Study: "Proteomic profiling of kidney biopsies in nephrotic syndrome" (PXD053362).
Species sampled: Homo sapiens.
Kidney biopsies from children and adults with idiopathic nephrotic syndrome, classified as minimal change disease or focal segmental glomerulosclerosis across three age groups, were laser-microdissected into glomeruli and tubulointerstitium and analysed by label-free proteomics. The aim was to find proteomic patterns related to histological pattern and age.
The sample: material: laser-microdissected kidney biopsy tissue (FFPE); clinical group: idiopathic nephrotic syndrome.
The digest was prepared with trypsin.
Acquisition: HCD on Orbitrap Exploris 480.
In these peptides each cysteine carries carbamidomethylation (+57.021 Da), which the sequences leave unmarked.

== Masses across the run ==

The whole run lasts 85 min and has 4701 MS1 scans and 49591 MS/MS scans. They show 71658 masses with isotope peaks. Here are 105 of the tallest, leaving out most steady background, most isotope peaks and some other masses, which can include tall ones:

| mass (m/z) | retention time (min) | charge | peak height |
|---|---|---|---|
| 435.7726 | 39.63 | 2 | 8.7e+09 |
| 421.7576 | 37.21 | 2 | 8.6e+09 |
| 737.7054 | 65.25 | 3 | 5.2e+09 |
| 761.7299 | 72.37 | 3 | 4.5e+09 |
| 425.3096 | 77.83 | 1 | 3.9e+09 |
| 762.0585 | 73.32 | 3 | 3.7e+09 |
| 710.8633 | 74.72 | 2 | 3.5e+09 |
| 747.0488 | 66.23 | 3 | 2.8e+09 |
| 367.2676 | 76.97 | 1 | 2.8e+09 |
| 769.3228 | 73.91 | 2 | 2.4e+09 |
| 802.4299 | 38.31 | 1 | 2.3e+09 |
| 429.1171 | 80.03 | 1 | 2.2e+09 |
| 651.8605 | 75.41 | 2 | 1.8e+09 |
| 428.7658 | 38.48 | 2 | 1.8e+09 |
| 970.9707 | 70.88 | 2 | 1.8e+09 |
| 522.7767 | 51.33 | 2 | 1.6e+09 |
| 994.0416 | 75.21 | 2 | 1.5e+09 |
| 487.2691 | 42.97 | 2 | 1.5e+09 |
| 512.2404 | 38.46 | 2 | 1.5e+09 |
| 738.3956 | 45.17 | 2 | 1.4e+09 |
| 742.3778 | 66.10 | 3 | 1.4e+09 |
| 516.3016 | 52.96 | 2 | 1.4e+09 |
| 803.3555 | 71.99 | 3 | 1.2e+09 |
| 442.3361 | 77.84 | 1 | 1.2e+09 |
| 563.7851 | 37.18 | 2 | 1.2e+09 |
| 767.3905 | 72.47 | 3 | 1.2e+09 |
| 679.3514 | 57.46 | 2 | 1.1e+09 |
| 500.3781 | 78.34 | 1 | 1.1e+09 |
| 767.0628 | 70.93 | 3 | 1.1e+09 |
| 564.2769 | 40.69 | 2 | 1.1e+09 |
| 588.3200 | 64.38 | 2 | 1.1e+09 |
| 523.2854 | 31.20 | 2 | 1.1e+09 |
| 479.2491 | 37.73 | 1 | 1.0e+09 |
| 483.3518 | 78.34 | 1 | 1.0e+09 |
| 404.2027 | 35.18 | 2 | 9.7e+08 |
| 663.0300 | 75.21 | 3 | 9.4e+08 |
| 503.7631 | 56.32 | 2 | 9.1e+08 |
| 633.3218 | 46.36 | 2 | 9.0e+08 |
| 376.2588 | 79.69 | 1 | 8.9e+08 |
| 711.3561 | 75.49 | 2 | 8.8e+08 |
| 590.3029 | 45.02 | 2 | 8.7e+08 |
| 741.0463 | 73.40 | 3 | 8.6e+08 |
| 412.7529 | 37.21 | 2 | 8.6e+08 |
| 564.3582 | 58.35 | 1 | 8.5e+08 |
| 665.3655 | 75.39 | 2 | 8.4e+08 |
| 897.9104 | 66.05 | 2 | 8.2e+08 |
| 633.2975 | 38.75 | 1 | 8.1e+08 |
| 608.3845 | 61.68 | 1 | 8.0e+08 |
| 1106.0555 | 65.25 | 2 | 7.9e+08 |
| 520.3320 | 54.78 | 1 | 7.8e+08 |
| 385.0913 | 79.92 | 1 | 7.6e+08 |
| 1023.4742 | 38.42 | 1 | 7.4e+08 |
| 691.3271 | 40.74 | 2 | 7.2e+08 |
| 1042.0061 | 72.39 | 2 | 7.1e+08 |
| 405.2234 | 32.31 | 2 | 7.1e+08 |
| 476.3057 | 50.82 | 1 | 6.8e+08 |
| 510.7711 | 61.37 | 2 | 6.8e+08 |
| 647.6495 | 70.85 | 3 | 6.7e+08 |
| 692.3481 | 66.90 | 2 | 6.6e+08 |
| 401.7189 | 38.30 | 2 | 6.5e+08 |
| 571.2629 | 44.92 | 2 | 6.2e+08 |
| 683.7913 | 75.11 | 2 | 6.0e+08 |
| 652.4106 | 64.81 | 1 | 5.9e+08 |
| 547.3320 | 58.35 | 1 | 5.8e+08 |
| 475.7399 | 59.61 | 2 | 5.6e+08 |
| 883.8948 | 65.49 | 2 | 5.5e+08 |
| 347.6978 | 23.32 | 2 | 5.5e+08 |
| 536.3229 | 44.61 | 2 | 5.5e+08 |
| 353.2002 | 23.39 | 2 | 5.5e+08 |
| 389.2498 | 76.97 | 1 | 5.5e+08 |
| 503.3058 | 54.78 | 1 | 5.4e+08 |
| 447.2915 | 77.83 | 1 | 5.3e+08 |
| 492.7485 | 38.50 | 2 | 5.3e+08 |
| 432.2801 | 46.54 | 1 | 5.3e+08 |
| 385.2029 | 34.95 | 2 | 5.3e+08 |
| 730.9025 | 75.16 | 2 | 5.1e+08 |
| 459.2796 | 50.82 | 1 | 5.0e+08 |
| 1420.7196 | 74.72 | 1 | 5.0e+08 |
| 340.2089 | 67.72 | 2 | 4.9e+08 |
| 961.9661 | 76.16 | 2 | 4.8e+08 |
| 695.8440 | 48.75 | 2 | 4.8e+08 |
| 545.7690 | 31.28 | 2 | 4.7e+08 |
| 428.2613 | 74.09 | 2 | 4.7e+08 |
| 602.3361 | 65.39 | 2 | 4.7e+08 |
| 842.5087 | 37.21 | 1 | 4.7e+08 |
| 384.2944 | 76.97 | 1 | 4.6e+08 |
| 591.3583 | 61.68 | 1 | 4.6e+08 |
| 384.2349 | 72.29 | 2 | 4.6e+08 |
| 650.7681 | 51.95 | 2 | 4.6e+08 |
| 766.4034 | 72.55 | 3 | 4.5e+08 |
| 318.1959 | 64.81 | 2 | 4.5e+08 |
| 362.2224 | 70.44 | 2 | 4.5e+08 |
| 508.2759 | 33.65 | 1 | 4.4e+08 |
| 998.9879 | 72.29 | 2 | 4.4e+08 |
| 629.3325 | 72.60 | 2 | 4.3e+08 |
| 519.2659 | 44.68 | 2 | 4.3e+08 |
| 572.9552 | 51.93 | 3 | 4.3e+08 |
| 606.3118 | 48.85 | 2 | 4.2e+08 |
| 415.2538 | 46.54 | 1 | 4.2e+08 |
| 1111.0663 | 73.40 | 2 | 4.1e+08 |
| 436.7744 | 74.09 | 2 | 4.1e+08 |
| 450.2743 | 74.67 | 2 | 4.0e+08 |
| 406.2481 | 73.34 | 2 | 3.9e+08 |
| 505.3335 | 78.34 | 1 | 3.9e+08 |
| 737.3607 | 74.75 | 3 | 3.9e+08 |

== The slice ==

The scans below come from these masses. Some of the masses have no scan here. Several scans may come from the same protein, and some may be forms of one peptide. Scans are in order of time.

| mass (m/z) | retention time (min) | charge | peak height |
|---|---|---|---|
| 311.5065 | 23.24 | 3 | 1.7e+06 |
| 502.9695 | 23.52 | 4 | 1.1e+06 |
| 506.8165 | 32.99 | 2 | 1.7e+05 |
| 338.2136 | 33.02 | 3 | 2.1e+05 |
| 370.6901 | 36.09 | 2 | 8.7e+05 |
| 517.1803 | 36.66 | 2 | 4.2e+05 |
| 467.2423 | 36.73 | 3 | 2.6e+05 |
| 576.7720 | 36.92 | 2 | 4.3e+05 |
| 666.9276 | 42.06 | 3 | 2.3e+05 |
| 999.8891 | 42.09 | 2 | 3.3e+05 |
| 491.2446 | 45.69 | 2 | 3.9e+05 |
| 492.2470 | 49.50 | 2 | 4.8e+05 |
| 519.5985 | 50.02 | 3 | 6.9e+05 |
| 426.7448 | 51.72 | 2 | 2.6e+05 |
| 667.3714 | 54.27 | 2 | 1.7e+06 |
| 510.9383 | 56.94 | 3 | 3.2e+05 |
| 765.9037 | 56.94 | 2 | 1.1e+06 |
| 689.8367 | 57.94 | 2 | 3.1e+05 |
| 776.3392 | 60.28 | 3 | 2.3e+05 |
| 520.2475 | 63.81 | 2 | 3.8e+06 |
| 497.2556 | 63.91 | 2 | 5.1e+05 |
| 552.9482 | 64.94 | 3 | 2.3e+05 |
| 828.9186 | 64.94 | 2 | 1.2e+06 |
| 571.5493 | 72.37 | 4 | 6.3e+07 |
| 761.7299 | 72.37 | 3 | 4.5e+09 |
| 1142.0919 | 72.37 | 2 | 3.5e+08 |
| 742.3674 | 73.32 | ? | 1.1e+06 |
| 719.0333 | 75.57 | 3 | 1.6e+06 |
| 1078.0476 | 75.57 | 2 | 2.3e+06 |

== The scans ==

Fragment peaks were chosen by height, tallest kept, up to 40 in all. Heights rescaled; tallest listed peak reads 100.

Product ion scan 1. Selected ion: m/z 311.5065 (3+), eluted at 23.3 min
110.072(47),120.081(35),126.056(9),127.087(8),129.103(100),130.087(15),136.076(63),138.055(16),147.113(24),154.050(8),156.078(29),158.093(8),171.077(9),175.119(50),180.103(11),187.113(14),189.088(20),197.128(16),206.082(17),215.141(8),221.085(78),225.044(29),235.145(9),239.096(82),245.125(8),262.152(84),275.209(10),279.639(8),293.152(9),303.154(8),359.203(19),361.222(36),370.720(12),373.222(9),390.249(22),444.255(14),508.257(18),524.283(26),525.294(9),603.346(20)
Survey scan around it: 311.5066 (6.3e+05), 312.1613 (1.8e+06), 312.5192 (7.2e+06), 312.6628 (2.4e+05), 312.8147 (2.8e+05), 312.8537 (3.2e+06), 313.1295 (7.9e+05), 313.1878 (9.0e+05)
Likeliest peptide: SEIDNVKK
Posterior probability: 0.60
Other possibilities: none of these (prob. 0.40)
Source protein: Keratin, type II cytoskeletal 1 (KRT1, P04264) (or a close relative), a common contaminant, if the peptide is right
Fragment matches: 129.10 (y1-H2O) | 130.09 (y1-NH3) | 147.11 (y1) | 189.09 (a2) | 275.21 (y2) | 603.35 (y5)

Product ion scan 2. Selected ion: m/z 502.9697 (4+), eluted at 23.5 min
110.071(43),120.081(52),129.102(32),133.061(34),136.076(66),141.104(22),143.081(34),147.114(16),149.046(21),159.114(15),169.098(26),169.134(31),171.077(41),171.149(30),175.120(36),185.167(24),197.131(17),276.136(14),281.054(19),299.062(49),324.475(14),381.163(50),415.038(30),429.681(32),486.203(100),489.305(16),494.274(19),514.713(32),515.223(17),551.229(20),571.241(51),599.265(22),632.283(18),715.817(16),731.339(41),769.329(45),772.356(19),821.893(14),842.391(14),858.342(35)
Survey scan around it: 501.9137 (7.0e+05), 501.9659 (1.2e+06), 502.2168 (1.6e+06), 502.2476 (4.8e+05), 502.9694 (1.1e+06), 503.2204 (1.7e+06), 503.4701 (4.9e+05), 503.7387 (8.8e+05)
Likeliest peptide: EGHAGFP[+15.9949]GVP[+15.9949]GP[+15.9949]P[+15.9949]GHSCER
Posterior probability: 0.40
Other possibilities: none of these (prob. 0.60)
Source protein: Collagen alpha-4(IV) chain (COL4A4, P53420), if the peptide is right
Fragment matches: 110.07 (imm(H)) | 120.08 (imm(F)) | 143.08 (int(P[+15.9949]G-CO)) | 171.08 (int(P[+15.9949]G)) | 175.12 (y1) | 276.14 (int(AGF)) | 324.48 (y8³⁺) | 381.16 (y10³⁺) | 429.68 (y7²⁺) | 486.20 (y8²⁺) | 514.71 (y9²⁺) | 551.23 (y4) | 571.24 (y10²⁺) | 599.27 (b6) | 769.33 (b8) | 858.34 (y7)

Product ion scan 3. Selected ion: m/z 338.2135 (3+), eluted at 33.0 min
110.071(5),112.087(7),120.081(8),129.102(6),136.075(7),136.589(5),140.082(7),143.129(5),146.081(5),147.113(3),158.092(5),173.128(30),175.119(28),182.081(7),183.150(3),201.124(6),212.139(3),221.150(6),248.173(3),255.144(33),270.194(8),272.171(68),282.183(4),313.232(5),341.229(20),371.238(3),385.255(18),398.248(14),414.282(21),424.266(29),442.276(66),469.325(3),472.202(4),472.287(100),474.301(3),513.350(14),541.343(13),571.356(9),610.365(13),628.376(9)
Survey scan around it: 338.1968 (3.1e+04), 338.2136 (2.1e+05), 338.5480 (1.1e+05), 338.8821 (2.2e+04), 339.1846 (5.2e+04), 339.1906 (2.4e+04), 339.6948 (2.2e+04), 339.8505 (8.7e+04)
Likeliest peptide: RVTIASLPR
Posterior probability: 0.99
Source protein: Inositol 1,4,5-triphosphate receptor associated 2 (IRAG2, Q12912)
Fragment matches: 112.09 (imm(R-NH3)) | 120.08 (b2-NH3²⁺) | 136.59 (y2²⁺) | 158.09 (y1-NH3) | 173.13 (int(VT-CO)) | 175.12 (y1) | 201.12 (int(VT)) | 255.14 (y2-NH3) | 272.17 (y2) | 371.24 (b7²⁺) | 385.26 (y3) | 472.29 (y4) | 513.35 (a5) | 541.34 (b5) | 610.37 (b6-H2O) | 628.38 (b6)

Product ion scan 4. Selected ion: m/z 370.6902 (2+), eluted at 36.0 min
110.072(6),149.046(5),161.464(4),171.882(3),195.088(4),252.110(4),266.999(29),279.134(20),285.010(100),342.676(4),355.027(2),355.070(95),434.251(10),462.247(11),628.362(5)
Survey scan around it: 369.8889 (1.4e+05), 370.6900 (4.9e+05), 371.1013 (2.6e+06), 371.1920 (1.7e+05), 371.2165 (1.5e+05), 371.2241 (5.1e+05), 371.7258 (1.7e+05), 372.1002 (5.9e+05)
Likeliest peptide: HGGPLPY
Posterior probability: 0.55
Other possibilities: none of these (prob. 0.45)
Source protein: Amine oxidase [copper-containing] 3 (AOC3, Q16853) (or a close relative), if the peptide is right
Fragment matches: 110.07 (imm(H)) | 195.09 (b2) | 252.11 (b3) | 279.13 (y2) | 434.25 (a5) | 462.25 (b5)

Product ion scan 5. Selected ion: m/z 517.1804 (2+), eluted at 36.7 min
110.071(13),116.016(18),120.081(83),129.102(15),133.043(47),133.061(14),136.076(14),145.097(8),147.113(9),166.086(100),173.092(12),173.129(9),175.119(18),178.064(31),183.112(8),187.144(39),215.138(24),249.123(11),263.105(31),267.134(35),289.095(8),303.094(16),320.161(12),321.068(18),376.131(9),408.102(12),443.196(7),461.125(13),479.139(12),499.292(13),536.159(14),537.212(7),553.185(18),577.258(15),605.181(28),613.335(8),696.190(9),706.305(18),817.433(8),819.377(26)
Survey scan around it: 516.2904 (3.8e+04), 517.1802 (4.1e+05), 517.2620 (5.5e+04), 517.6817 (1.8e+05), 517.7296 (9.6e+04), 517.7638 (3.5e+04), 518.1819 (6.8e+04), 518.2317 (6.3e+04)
Likeliest peptide: CCSAGCATF
Posterior probability: 0.99
Source protein: WAP four-disulfide core domain protein 2 (WFDC2, Q14508)
Fragment matches: 120.08 (imm(F)) | 133.04 (a1) | 145.10 (int(AT-CO)) | 166.09 (y1) | 173.09 (int(AT)) | 249.12 (y2-H2O) | 267.13 (y2) | 289.10 (int(AGC)) | 320.16 (y3-H2O) | 321.07 (b2) | 376.13 (int(CSAG)) | 408.10 (b3) | 461.13 (b4-H2O) | 479.14 (b4) | 536.16 (b5) | 537.21 (y5-H2O) | 696.19 (b6)

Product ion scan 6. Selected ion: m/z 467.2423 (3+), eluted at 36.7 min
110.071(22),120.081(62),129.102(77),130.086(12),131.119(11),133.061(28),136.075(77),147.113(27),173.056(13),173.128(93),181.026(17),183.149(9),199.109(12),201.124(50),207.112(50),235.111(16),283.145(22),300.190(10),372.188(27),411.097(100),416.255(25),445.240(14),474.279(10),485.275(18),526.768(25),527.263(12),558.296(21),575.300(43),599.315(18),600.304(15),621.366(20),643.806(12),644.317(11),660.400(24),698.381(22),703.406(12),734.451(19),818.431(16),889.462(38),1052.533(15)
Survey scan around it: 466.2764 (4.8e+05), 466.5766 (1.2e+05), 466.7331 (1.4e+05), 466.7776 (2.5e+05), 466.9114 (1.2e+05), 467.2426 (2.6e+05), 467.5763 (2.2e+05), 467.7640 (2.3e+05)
Likeliest peptide: LSFYADKPETTK
Posterior probability: 0.99
Source protein: Alpha-1-acid glycoprotein 2 (ORM2, P19652)
Fragment matches: 120.08 (imm(F)) | 129.10 (y1-H2O) | 130.09 (y1-NH3) | 136.08 (imm(Y)) | 147.11 (y1) | 173.13 (a2) | 201.12 (b2) | 445.24 (y8²⁺) | 526.77 (y9²⁺) | 575.30 (y5) | 600.30 (y10²⁺) | 703.41 (y6) | 818.43 (y7) | 889.46 (y8) | 1052.53 (y9)

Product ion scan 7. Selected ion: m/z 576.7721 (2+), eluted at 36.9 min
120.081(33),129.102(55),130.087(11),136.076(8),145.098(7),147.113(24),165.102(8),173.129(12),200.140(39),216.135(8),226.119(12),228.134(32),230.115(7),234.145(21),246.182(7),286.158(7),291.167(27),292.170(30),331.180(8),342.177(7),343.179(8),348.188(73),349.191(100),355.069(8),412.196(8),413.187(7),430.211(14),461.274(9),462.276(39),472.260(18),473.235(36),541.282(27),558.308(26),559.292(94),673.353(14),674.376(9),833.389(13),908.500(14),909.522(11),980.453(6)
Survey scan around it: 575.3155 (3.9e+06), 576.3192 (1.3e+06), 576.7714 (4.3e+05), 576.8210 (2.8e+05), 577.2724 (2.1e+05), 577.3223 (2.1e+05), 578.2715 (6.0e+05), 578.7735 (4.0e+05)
Likeliest peptide: ATFCSLPNDK
Posterior probability: 0.95
Source protein: WAP four-disulfide core domain protein 2 (WFDC2, Q14508)
Fragment matches: 120.08 (imm(F)) | 129.10 (y1-H2O) | 130.09 (y1-NH3) | 145.10 (a2) | 147.11 (y1) | 292.17 (a3) | 473.24 (y4) | 673.35 (y6) | 833.39 (y7) | 980.45 (y8)

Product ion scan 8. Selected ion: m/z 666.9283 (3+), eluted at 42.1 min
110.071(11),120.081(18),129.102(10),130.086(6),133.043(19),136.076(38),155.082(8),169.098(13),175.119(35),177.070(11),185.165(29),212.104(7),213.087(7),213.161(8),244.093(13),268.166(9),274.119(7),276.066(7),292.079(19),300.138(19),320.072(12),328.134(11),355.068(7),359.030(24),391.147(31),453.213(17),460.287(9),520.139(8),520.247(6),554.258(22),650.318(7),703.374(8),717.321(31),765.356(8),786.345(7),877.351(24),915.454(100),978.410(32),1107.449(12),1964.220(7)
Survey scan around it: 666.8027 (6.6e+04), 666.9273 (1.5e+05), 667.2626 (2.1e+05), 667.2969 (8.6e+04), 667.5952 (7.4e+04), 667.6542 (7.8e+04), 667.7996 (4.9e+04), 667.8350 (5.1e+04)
Likeliest peptide: ICDEDSATETCYTYDR
Posterior probability: 0.99
Source protein: Immunoglobulin J chain (JCHAIN, P01591)
Fragment matches: 133.04 (imm(C(cam))) | 136.08 (imm(Y)) | 175.12 (y1) | 274.12 (b2) | 453.21 (y3) | 520.14 (int(CDED)) | 554.26 (y4) | 717.32 (y5) | 877.35 (y6) | 978.41 (y7) | 1107.45 (y8)

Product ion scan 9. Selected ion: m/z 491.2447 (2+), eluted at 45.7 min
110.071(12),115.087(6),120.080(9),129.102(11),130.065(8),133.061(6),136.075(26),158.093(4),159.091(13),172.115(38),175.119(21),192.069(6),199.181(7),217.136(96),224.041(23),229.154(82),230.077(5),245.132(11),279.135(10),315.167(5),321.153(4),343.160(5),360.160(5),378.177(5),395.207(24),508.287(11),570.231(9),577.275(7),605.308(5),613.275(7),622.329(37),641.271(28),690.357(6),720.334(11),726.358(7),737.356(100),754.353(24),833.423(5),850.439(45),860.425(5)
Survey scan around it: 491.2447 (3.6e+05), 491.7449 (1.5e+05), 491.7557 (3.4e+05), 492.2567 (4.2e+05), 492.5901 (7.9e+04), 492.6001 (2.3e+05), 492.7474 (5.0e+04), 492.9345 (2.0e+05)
Likeliest peptide: MLDNLGYR
Posterior probability: 0.99
Source protein: Alpha-adducin (ADD1, P35611) (or a close relative)
Fragment matches: 136.08 (imm(Y)) | 158.09 (y1-NH3) | 175.12 (y1) | 217.14 (a2) | 230.08 (int(DN)) | 245.13 (b2) | 321.15 (y2-NH3) | 343.16 (int(LDN)) | 360.16 (b3) | 378.18 (y3-NH3) | 395.21 (y3) | 508.29 (y4) | 605.31 (y5-NH3) | 622.33 (y5) | 720.33 (y6-NH3) | 737.36 (y6) | 850.44 (y7)

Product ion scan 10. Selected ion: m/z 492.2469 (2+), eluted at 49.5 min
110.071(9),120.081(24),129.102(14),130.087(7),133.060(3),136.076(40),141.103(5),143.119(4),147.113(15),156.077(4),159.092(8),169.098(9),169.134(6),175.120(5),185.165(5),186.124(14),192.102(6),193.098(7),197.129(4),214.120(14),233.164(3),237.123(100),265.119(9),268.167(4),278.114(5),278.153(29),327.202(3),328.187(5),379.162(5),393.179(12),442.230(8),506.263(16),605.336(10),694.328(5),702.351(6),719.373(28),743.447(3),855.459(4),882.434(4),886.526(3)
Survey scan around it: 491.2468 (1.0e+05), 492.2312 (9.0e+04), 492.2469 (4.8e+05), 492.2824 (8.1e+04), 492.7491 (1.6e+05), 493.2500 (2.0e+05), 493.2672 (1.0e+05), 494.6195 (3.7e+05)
Likeliest peptide: TYNVLDMK
Posterior probability: 0.99
Source protein: Complement C4-A (C4A, P0C0L4) (or a close relative)
Fragment matches: 129.10 (y1-H2O) | 130.09 (y1-NH3) | 136.08 (imm(Y)) | 147.11 (y1) | 186.12 (int(NV-CO)) | 214.12 (int(NV)) | 237.12 (a2) | 265.12 (b2) | 278.11 (int(YN)) | 278.15 (y2) | 327.20 (int(NVL)) | 328.19 (int(VLD)) | 379.16 (b3) | 393.18 (y3) | 442.23 (int(NVLD)) | 506.26 (y4) | 605.34 (y5) | 702.35 (y6-NH3) | 719.37 (y6) | 882.43 (y7)

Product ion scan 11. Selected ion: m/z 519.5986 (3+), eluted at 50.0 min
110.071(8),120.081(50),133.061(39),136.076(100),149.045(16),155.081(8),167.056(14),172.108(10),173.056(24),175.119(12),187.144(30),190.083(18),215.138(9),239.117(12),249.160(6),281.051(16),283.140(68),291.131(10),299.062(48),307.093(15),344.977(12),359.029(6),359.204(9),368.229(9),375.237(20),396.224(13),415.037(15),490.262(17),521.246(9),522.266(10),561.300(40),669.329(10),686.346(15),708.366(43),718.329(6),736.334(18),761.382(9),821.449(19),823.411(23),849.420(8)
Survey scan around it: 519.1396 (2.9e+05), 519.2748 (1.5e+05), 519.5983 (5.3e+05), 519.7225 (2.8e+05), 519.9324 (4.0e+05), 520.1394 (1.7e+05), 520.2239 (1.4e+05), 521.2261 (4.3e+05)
Likeliest peptide: THPGQSQLFADLSR
Posterior probability: 0.99
Source protein: Amine oxidase [copper-containing] 3 (AOC3, Q16853)
Fragment matches: 110.07 (imm(H)) | 120.08 (imm(F)) | 175.12 (y1) | 239.12 (b2) | 283.14 (int(PGQ)) | 375.24 (y3) | 490.26 (y4) | 521.25 (b5) | 561.30 (y5) | 708.37 (y6) | 718.33 (b7-H2O) | 736.33 (b7) | 821.45 (y7) | 849.42 (b8)

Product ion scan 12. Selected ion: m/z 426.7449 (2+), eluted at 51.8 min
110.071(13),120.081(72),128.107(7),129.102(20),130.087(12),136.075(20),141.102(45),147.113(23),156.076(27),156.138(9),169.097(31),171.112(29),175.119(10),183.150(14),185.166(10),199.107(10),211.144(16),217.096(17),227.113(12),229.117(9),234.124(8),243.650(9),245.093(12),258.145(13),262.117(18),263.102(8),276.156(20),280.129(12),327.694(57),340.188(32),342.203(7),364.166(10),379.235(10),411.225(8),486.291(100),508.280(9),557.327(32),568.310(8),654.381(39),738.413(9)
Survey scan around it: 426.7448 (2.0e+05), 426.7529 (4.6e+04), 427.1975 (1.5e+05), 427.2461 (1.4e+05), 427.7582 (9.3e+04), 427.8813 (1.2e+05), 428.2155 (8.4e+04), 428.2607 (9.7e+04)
Likeliest peptide: PTPALPEK
Posterior probability: 0.95
Source protein: Tensin-1 (TNS1, Q9HBL0)
Fragment matches: 129.10 (y1-H2O) | 130.09 (y1-NH3) | 141.10 (int(PA-CO)) | 147.11 (y1) | 169.10 (int(PA)) | 171.11 (a2) | 183.15 (int(LP-CO)) | 199.11 (b2) | 211.14 (int(LP)) | 243.65 (y4²⁺) | 258.15 (y2-H2O) | 276.16 (y2) | 327.69 (y6²⁺) | 340.19 (int(LPE)) | 379.24 (int(PALP)) | 411.23 (int(ALPE)) | 486.29 (y4) | 557.33 (y5) | 654.38 (y6)

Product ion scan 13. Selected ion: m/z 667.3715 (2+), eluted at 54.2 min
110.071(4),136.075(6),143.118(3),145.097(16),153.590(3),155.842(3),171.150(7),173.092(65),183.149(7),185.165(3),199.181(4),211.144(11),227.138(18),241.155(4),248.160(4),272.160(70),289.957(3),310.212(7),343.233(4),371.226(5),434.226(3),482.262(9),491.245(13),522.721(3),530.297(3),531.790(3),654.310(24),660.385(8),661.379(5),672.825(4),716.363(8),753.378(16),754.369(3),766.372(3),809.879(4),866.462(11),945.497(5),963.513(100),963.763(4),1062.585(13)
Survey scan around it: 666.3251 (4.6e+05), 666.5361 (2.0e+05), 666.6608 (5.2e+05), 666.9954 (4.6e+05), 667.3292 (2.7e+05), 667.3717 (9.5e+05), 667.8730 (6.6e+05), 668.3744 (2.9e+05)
Likeliest peptide: TAVVPLVYGGETK
Posterior probability: 0.99
Source protein: Immunoglobulin J chain (JCHAIN, P01591)
Fragment matches: 136.08 (imm(Y)) | 145.10 (a2) | 173.09 (b2) | 183.15 (int(PL-CO)) | 211.14 (int(PL)) | 248.16 (y2) | 272.16 (b3) | 310.21 (int(VPL)) | 343.23 (a4) | 371.23 (b4) | 434.23 (y4) | 482.26 (y9²⁺) | 491.25 (y5) | 530.30 (int(PLVYG)) | 531.79 (y10²⁺) | 654.31 (y6) | 753.38 (y7) | 866.46 (y8) | 945.50 (y9-H2O) | 963.51 (y9) | 1062.59 (y10)

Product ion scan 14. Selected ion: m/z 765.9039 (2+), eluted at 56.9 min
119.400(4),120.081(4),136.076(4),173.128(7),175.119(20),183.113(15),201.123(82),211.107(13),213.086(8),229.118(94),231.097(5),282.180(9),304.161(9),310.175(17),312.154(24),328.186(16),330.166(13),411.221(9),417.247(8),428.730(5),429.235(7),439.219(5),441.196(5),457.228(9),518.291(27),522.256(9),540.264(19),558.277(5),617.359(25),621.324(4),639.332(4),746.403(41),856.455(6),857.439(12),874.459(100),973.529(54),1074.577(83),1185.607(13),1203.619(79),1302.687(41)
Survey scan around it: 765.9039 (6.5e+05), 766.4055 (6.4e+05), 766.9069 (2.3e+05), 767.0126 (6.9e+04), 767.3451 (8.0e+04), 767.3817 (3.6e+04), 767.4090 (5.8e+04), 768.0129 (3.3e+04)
Likeliest peptide: EVVETVQEVTLER
Posterior probability: 0.99
Source protein: Gasdermin-A (GSDMA, Q96QA5)
Fragment matches: 175.12 (y1) | 201.12 (a2) | 211.11 (b2-H2O) | 213.09 (int(ET-H2O)) | 229.12 (b2) | 231.10 (int(ET)) | 304.16 (y2) | 310.18 (b3-H2O) | 312.15 (int(VET-H2O)) | 328.19 (b3) | 330.17 (int(VET)) | 417.25 (y3) | 428.73 (y7-H2O²⁺) | 429.24 (a4) | 439.22 (b4-H2O) | 457.23 (b4) | 518.29 (y4) | 540.26 (b5-H2O) | 558.28 (b5) | 617.36 (y5) | 639.33 (b6-H2O) | 746.40 (y6) | 856.46 (y7-H2O) | 857.44 (y7-NH3) | 874.46 (y7) | 973.53 (y8) | 1074.58 (y9) | 1185.61 (y10-H2O) | 1203.62 (y10) | 1302.69 (y11)

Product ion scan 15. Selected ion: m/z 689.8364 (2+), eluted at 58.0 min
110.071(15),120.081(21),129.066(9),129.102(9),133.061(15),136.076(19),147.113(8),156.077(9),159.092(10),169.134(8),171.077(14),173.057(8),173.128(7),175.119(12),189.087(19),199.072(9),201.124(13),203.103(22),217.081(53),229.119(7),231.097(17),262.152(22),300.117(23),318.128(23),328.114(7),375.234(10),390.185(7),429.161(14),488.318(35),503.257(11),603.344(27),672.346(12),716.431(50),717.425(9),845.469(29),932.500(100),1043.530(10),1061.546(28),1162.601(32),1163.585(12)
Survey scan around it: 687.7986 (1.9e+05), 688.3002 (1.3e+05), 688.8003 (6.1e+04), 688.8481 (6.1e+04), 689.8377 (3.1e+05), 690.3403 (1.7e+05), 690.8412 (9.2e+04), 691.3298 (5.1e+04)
Likeliest peptide: TDTESELDLISR
Posterior probability: 0.99
Source protein: C-1-tetrahydrofolate synthase, cytoplasmic (MTHFD1, P11586)
Fragment matches: 173.13 (int(IS-CO)) | 175.12 (y1) | 189.09 (a2) | 199.07 (b2-H2O) | 201.12 (int(IS)) | 203.10 (int(TE-CO)) | 217.08 (b2) | 229.12 (int(LD)) | 231.10 (int(TE)) | 262.15 (y2) | 300.12 (b3-H2O) | 318.13 (b3) | 375.23 (y3) | 429.16 (b4-H2O) | 488.32 (y4) | 603.34 (y5) | 716.43 (y6) | 845.47 (y7) | 932.50 (y8) | 1043.53 (y9-H2O) | 1061.55 (y9) | 1162.60 (y10)

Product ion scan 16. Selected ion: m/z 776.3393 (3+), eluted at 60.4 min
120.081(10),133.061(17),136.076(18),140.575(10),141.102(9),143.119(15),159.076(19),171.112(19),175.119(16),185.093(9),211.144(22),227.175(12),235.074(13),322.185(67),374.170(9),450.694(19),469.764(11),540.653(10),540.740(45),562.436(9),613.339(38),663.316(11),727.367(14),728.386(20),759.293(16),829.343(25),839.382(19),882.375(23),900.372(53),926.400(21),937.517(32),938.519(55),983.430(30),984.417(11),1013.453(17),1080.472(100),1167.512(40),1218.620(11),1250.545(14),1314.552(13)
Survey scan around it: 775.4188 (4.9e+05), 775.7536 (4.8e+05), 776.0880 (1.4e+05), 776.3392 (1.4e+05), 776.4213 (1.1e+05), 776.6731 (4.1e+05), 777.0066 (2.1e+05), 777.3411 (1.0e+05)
Likeliest peptide: TGAGDQGGGQALM[+15.9949]SPGSCLEDFR
Posterior probability: 0.99
Source protein: Collagen alpha-4(IV) chain (COL4A4, P53420)
Fragment matches: 120.08 (imm(F)) | 159.08 (b2) | 175.12 (y1) | 185.09 (int(SP)) | 235.07 (int(M[+15.9949]S)) | 322.19 (y2) | 540.74 (y9²⁺) | 829.34 (b10) | 839.38 (y6) | 882.38 (b11-H2O) | 900.37 (b11) | 926.40 (y7) | 983.43 (y8) | 1013.45 (b12) | 1080.47 (y9) | 1167.51 (y10) | 1250.55 (y11-CH4SO) | 1314.55 (y11)

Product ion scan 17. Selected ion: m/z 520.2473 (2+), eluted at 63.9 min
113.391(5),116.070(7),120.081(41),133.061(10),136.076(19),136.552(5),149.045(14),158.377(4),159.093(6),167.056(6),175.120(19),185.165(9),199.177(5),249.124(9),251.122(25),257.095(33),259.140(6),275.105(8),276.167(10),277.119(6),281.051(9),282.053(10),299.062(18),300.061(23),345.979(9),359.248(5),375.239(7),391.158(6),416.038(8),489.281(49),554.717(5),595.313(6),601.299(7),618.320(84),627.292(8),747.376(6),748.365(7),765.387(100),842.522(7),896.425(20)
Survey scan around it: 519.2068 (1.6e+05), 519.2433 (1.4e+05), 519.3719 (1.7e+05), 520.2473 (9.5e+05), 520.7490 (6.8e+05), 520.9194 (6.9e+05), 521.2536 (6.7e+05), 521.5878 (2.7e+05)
Likeliest peptide: [+42.0106]-TMFENVTR
Posterior probability: 0.99
Source protein: Gasdermin-A (GSDMA, Q96QA5)
Fragment matches: 116.07 (a1) | 120.08 (imm(F)) | 175.12 (y1) | 249.12 (int(FE-CO)) | 257.10 (b2-H2O) | 259.14 (y2-NH3) | 275.11 (b2) | 276.17 (y2) | 277.12 (int(FE)) | 375.24 (y3) | 391.16 (int(FEN)) | 489.28 (y4) | 601.30 (y5-NH3) | 618.32 (y5) | 747.38 (y6-H2O) | 748.37 (y6-NH3) | 765.39 (y6) | 896.43 (y7)

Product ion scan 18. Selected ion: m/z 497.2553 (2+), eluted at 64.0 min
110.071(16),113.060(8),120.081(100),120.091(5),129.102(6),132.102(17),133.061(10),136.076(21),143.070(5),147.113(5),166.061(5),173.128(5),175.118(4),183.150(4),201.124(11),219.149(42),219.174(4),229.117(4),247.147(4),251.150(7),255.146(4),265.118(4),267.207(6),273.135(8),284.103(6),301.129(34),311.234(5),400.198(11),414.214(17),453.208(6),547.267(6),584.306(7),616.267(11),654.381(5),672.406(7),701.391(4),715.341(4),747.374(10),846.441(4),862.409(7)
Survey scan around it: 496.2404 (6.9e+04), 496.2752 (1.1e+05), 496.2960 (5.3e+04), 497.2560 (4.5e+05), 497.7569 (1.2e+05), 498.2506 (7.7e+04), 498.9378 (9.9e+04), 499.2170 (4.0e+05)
Likeliest peptide: FVYHLSDL
Posterior probability: 0.98
Source protein: Immunoglobulin J chain (JCHAIN, P01591)
Fragment matches: 110.07 (imm(H)) | 120.08 (imm(F)) | 132.10 (y1) | 136.08 (imm(Y)) | 173.13 (int(LS-CO)) | 201.12 (int(LS)) | 219.15 (a2) | 229.12 (y2-H2O) | 247.15 (b2) | 251.15 (int(HL)) | 273.14 (int(YH-CO)) | 301.13 (int(YH)) | 400.20 (int(VYH)) | 414.21 (int(YHL)) | 453.21 (int(HLSD)) | 547.27 (b4) | 584.31 (y5) | 747.37 (b6) | 846.44 (y7) | 862.41 (b7)

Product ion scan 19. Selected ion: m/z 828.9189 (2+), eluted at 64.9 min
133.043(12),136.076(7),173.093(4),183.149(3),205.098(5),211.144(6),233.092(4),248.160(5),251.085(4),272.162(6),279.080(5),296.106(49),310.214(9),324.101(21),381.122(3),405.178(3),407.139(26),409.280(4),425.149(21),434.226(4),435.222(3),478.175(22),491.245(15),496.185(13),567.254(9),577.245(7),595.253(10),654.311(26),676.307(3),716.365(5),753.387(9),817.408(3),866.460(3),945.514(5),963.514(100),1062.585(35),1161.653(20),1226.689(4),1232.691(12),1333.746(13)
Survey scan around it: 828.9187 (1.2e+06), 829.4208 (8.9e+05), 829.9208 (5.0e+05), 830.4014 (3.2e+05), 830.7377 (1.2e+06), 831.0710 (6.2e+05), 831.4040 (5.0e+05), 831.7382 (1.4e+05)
Relative to scan 13, the neutral mass is about 323.09 Da heavier. Recurring here: that scan's y2, y4, y5, y6, y8, y9 and y10. Shifted by that mass: that scan's b2 to 496.19 (b4 here), b3 to 595.25 (b5 here).
Likeliest peptide: CYTAVVPLVYGGETK
Posterior probability: 0.99
Source protein: Immunoglobulin J chain (JCHAIN, P01591)
Fragment matches: 133.04 (a1) | 136.08 (imm(Y)) | 173.09 (int(TA)) | 183.15 (int(PL-CO)) | 211.14 (int(PL)) | 248.16 (y2) | 272.16 (int(TAV)) | 296.11 (a2) | 310.21 (int(VPL)) | 324.10 (b2) | 407.14 (b3-H2O) | 409.28 (int(VVPL)) | 425.15 (b3) | 434.23 (y4) | 435.22 (int(YTAV)) | 478.18 (b4-H2O) | 491.25 (y5) | 496.19 (b4) | 577.25 (b5-H2O) | 595.25 (b5) | 654.31 (y6) | 676.31 (b6-H2O) | 866.46 (y8) | 945.51 (y9-H2O) | 963.51 (y9) | 1062.59 (y10) | 1161.65 (y11) | 1232.69 (y12) | 1333.75 (y13)

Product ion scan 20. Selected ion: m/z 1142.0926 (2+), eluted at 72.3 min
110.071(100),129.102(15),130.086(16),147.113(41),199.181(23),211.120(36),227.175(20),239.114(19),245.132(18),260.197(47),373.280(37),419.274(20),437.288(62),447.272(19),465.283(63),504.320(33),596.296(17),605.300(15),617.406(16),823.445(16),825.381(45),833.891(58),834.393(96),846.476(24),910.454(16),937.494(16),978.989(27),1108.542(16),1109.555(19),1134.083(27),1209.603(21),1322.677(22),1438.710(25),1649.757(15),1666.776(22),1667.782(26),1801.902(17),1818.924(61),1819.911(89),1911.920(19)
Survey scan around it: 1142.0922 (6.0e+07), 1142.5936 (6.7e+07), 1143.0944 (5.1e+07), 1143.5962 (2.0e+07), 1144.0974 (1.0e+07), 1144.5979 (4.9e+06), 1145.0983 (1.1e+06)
Likeliest peptide: IITHPNFNGNTLDNDIMLIK
Posterior probability: 0.99
Source protein: Trypsin (P00761, Sus scrofa), a common contaminant
Fragment matches: 110.07 (imm(H)) | 129.10 (y1-H2O) | 130.09 (y1-NH3) | 147.11 (y1) | 199.18 (a2) | 211.12 (int(TH-CO)) | 227.18 (b2) | 239.11 (int(TH)) | 245.13 (int(IM)) | 260.20 (y2) | 373.28 (y3) | 437.29 (a4) | 447.27 (b4-H2O) | 465.28 (b4) | 504.32 (y4) | 596.30 (b11-H2O²⁺) | 605.30 (b11²⁺) | 617.41 (y5) | 823.45 (b7) | 825.38 (b15-NH3²⁺) | 833.89 (b15²⁺) | 834.39 (b15²⁺ iso1) | 846.48 (y7) | 937.49 (b8) | 1108.54 (b10) | 1109.56 (b10 iso1) | 1209.60 (b11) | 1322.68 (b12) | 1649.76 (b15-NH3) | 1666.78 (b15) | 1667.78 (b15 iso1) | 1801.90 (y16-NH3) | 1818.92 (y16)

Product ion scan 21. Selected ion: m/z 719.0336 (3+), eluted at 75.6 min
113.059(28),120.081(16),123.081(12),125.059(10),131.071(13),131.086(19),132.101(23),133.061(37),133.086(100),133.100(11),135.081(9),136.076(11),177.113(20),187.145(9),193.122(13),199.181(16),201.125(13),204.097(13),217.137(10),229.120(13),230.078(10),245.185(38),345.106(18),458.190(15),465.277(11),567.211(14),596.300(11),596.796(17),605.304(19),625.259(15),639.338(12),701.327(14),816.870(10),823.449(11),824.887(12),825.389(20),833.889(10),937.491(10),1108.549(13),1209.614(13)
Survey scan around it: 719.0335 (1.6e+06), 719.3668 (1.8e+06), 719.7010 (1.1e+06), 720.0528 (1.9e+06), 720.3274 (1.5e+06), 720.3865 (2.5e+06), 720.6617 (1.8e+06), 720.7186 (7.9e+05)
Relative to scan 20, this peptide measures about 128.09 Da lighter. Shared peaks include that scan's b4, b7, b8, b10, b11, b11²⁺ and b15²⁺. Shifted by that mass: scan 20's y2 to 132.10 (y1 here), y3 to 245.19 (y2 here).
Likeliest peptide: IITHPNFNGNTLDNDIMLI
Posterior probability: 0.90
Source protein: Trypsin (P00761, Sus scrofa), a common contaminant
Fragment matches: 120.08 (imm(F)) | 132.10 (y1) | 199.18 (a2) | 245.19 (y2) | 458.19 (int(LDND)) | 465.28 (b4) | 596.30 (b11-H2O²⁺) | 596.80 (b11-NH3²⁺) | 605.30 (b11²⁺) | 823.45 (b7) | 824.89 (b15-H2O²⁺) | 825.39 (b15-NH3²⁺) | 833.89 (b15²⁺) | 937.49 (b8) | 1108.55 (b10) | 1209.61 (b11)

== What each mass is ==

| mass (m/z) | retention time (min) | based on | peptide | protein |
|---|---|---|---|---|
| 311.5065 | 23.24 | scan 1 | SEIDNVKK (uncertain) | KRT1 (or a close relative), a contaminant, if the peptide is right |
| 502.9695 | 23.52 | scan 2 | EGHAGFP[+15.9949]GVP[+15.9949]GP[+15.9949]P[+15.9949]GHSCER (only a guess) | COL4A4, if the peptide is right |
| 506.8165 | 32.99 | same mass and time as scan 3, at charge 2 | RVTIASLPR | IRAG2 |
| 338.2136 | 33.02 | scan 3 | RVTIASLPR | IRAG2 |
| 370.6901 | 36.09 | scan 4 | HGGPLPY (uncertain) | AOC3 (or a close relative), if the peptide is right |
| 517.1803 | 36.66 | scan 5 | CCSAGCATF | WFDC2 |
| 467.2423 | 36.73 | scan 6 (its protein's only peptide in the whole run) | LSFYADKPETTK | ORM2 (rests on one peptide) |
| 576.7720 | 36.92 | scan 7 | ATFCSLPNDK | WFDC2 |
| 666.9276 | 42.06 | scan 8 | ICDEDSATETCYTYDR | JCHAIN |
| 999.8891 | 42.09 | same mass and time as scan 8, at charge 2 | ICDEDSATETCYTYDR | JCHAIN |
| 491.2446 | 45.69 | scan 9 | MLDNLGYR | ADD1 (or a close relative) |
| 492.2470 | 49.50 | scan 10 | TYNVLDMK | C4A (or a close relative) |
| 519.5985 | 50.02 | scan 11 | THPGQSQLFADLSR | AOC3 |
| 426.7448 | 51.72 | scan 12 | PTPALPEK | TNS1 |
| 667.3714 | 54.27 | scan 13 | TAVVPLVYGGETK | JCHAIN |
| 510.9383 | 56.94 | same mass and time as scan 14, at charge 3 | EVVETVQEVTLER | GSDMA |
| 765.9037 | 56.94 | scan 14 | EVVETVQEVTLER | GSDMA |
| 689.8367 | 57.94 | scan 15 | TDTESELDLISR | MTHFD1 |
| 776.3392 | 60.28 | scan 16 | TGAGDQGGGQALM[+15.9949]SPGSCLEDFR | COL4A4 |
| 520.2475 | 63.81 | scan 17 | [+42.0106]-TMFENVTR | GSDMA |
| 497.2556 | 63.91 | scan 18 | FVYHLSDL | JCHAIN |
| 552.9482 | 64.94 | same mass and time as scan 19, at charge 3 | CYTAVVPLVYGGETK | JCHAIN |
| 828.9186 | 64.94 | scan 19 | CYTAVVPLVYGGETK | JCHAIN |
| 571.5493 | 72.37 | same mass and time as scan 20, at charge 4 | IITHPNFNGNTLDNDIMLIK | Trypsin (P00761) of Sus scrofa, a contaminant |
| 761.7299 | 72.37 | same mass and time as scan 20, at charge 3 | IITHPNFNGNTLDNDIMLIK | Trypsin (P00761) of Sus scrofa, a contaminant |
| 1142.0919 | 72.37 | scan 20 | IITHPNFNGNTLDNDIMLIK | Trypsin (P00761) of Sus scrofa, a contaminant |
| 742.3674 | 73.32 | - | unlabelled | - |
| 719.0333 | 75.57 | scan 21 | IITHPNFNGNTLDNDIMLI | Trypsin (P00761) of Sus scrofa, a contaminant |
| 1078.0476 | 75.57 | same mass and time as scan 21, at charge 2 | IITHPNFNGNTLDNDIMLI | Trypsin (P00761) of Sus scrofa, a contaminant |

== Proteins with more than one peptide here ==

- Scans 5 and 7: 2 peptides of WAP four-disulfide core domain protein 2 (WFDC2, Q14508). These scans cover residues 61-76 of its 124 residues.
- Scans 8, 13, 18 and 19: 4 peptides of Immunoglobulin J chain (JCHAIN, P01591). These scans cover residues 83-90, 113-128 and 131-145 of its 159 residues.
- Scans 14 and 17: 2 peptides of Gasdermin-A (GSDMA, Q96QA5). These scans cover residues 2-9 and 155-167 of its 445 residues.
- Scans 20 and 21: 2 peptides of Trypsin (P00761, Sus scrofa), a common contaminant. These scans cover residues 78-97 of its 231 residues.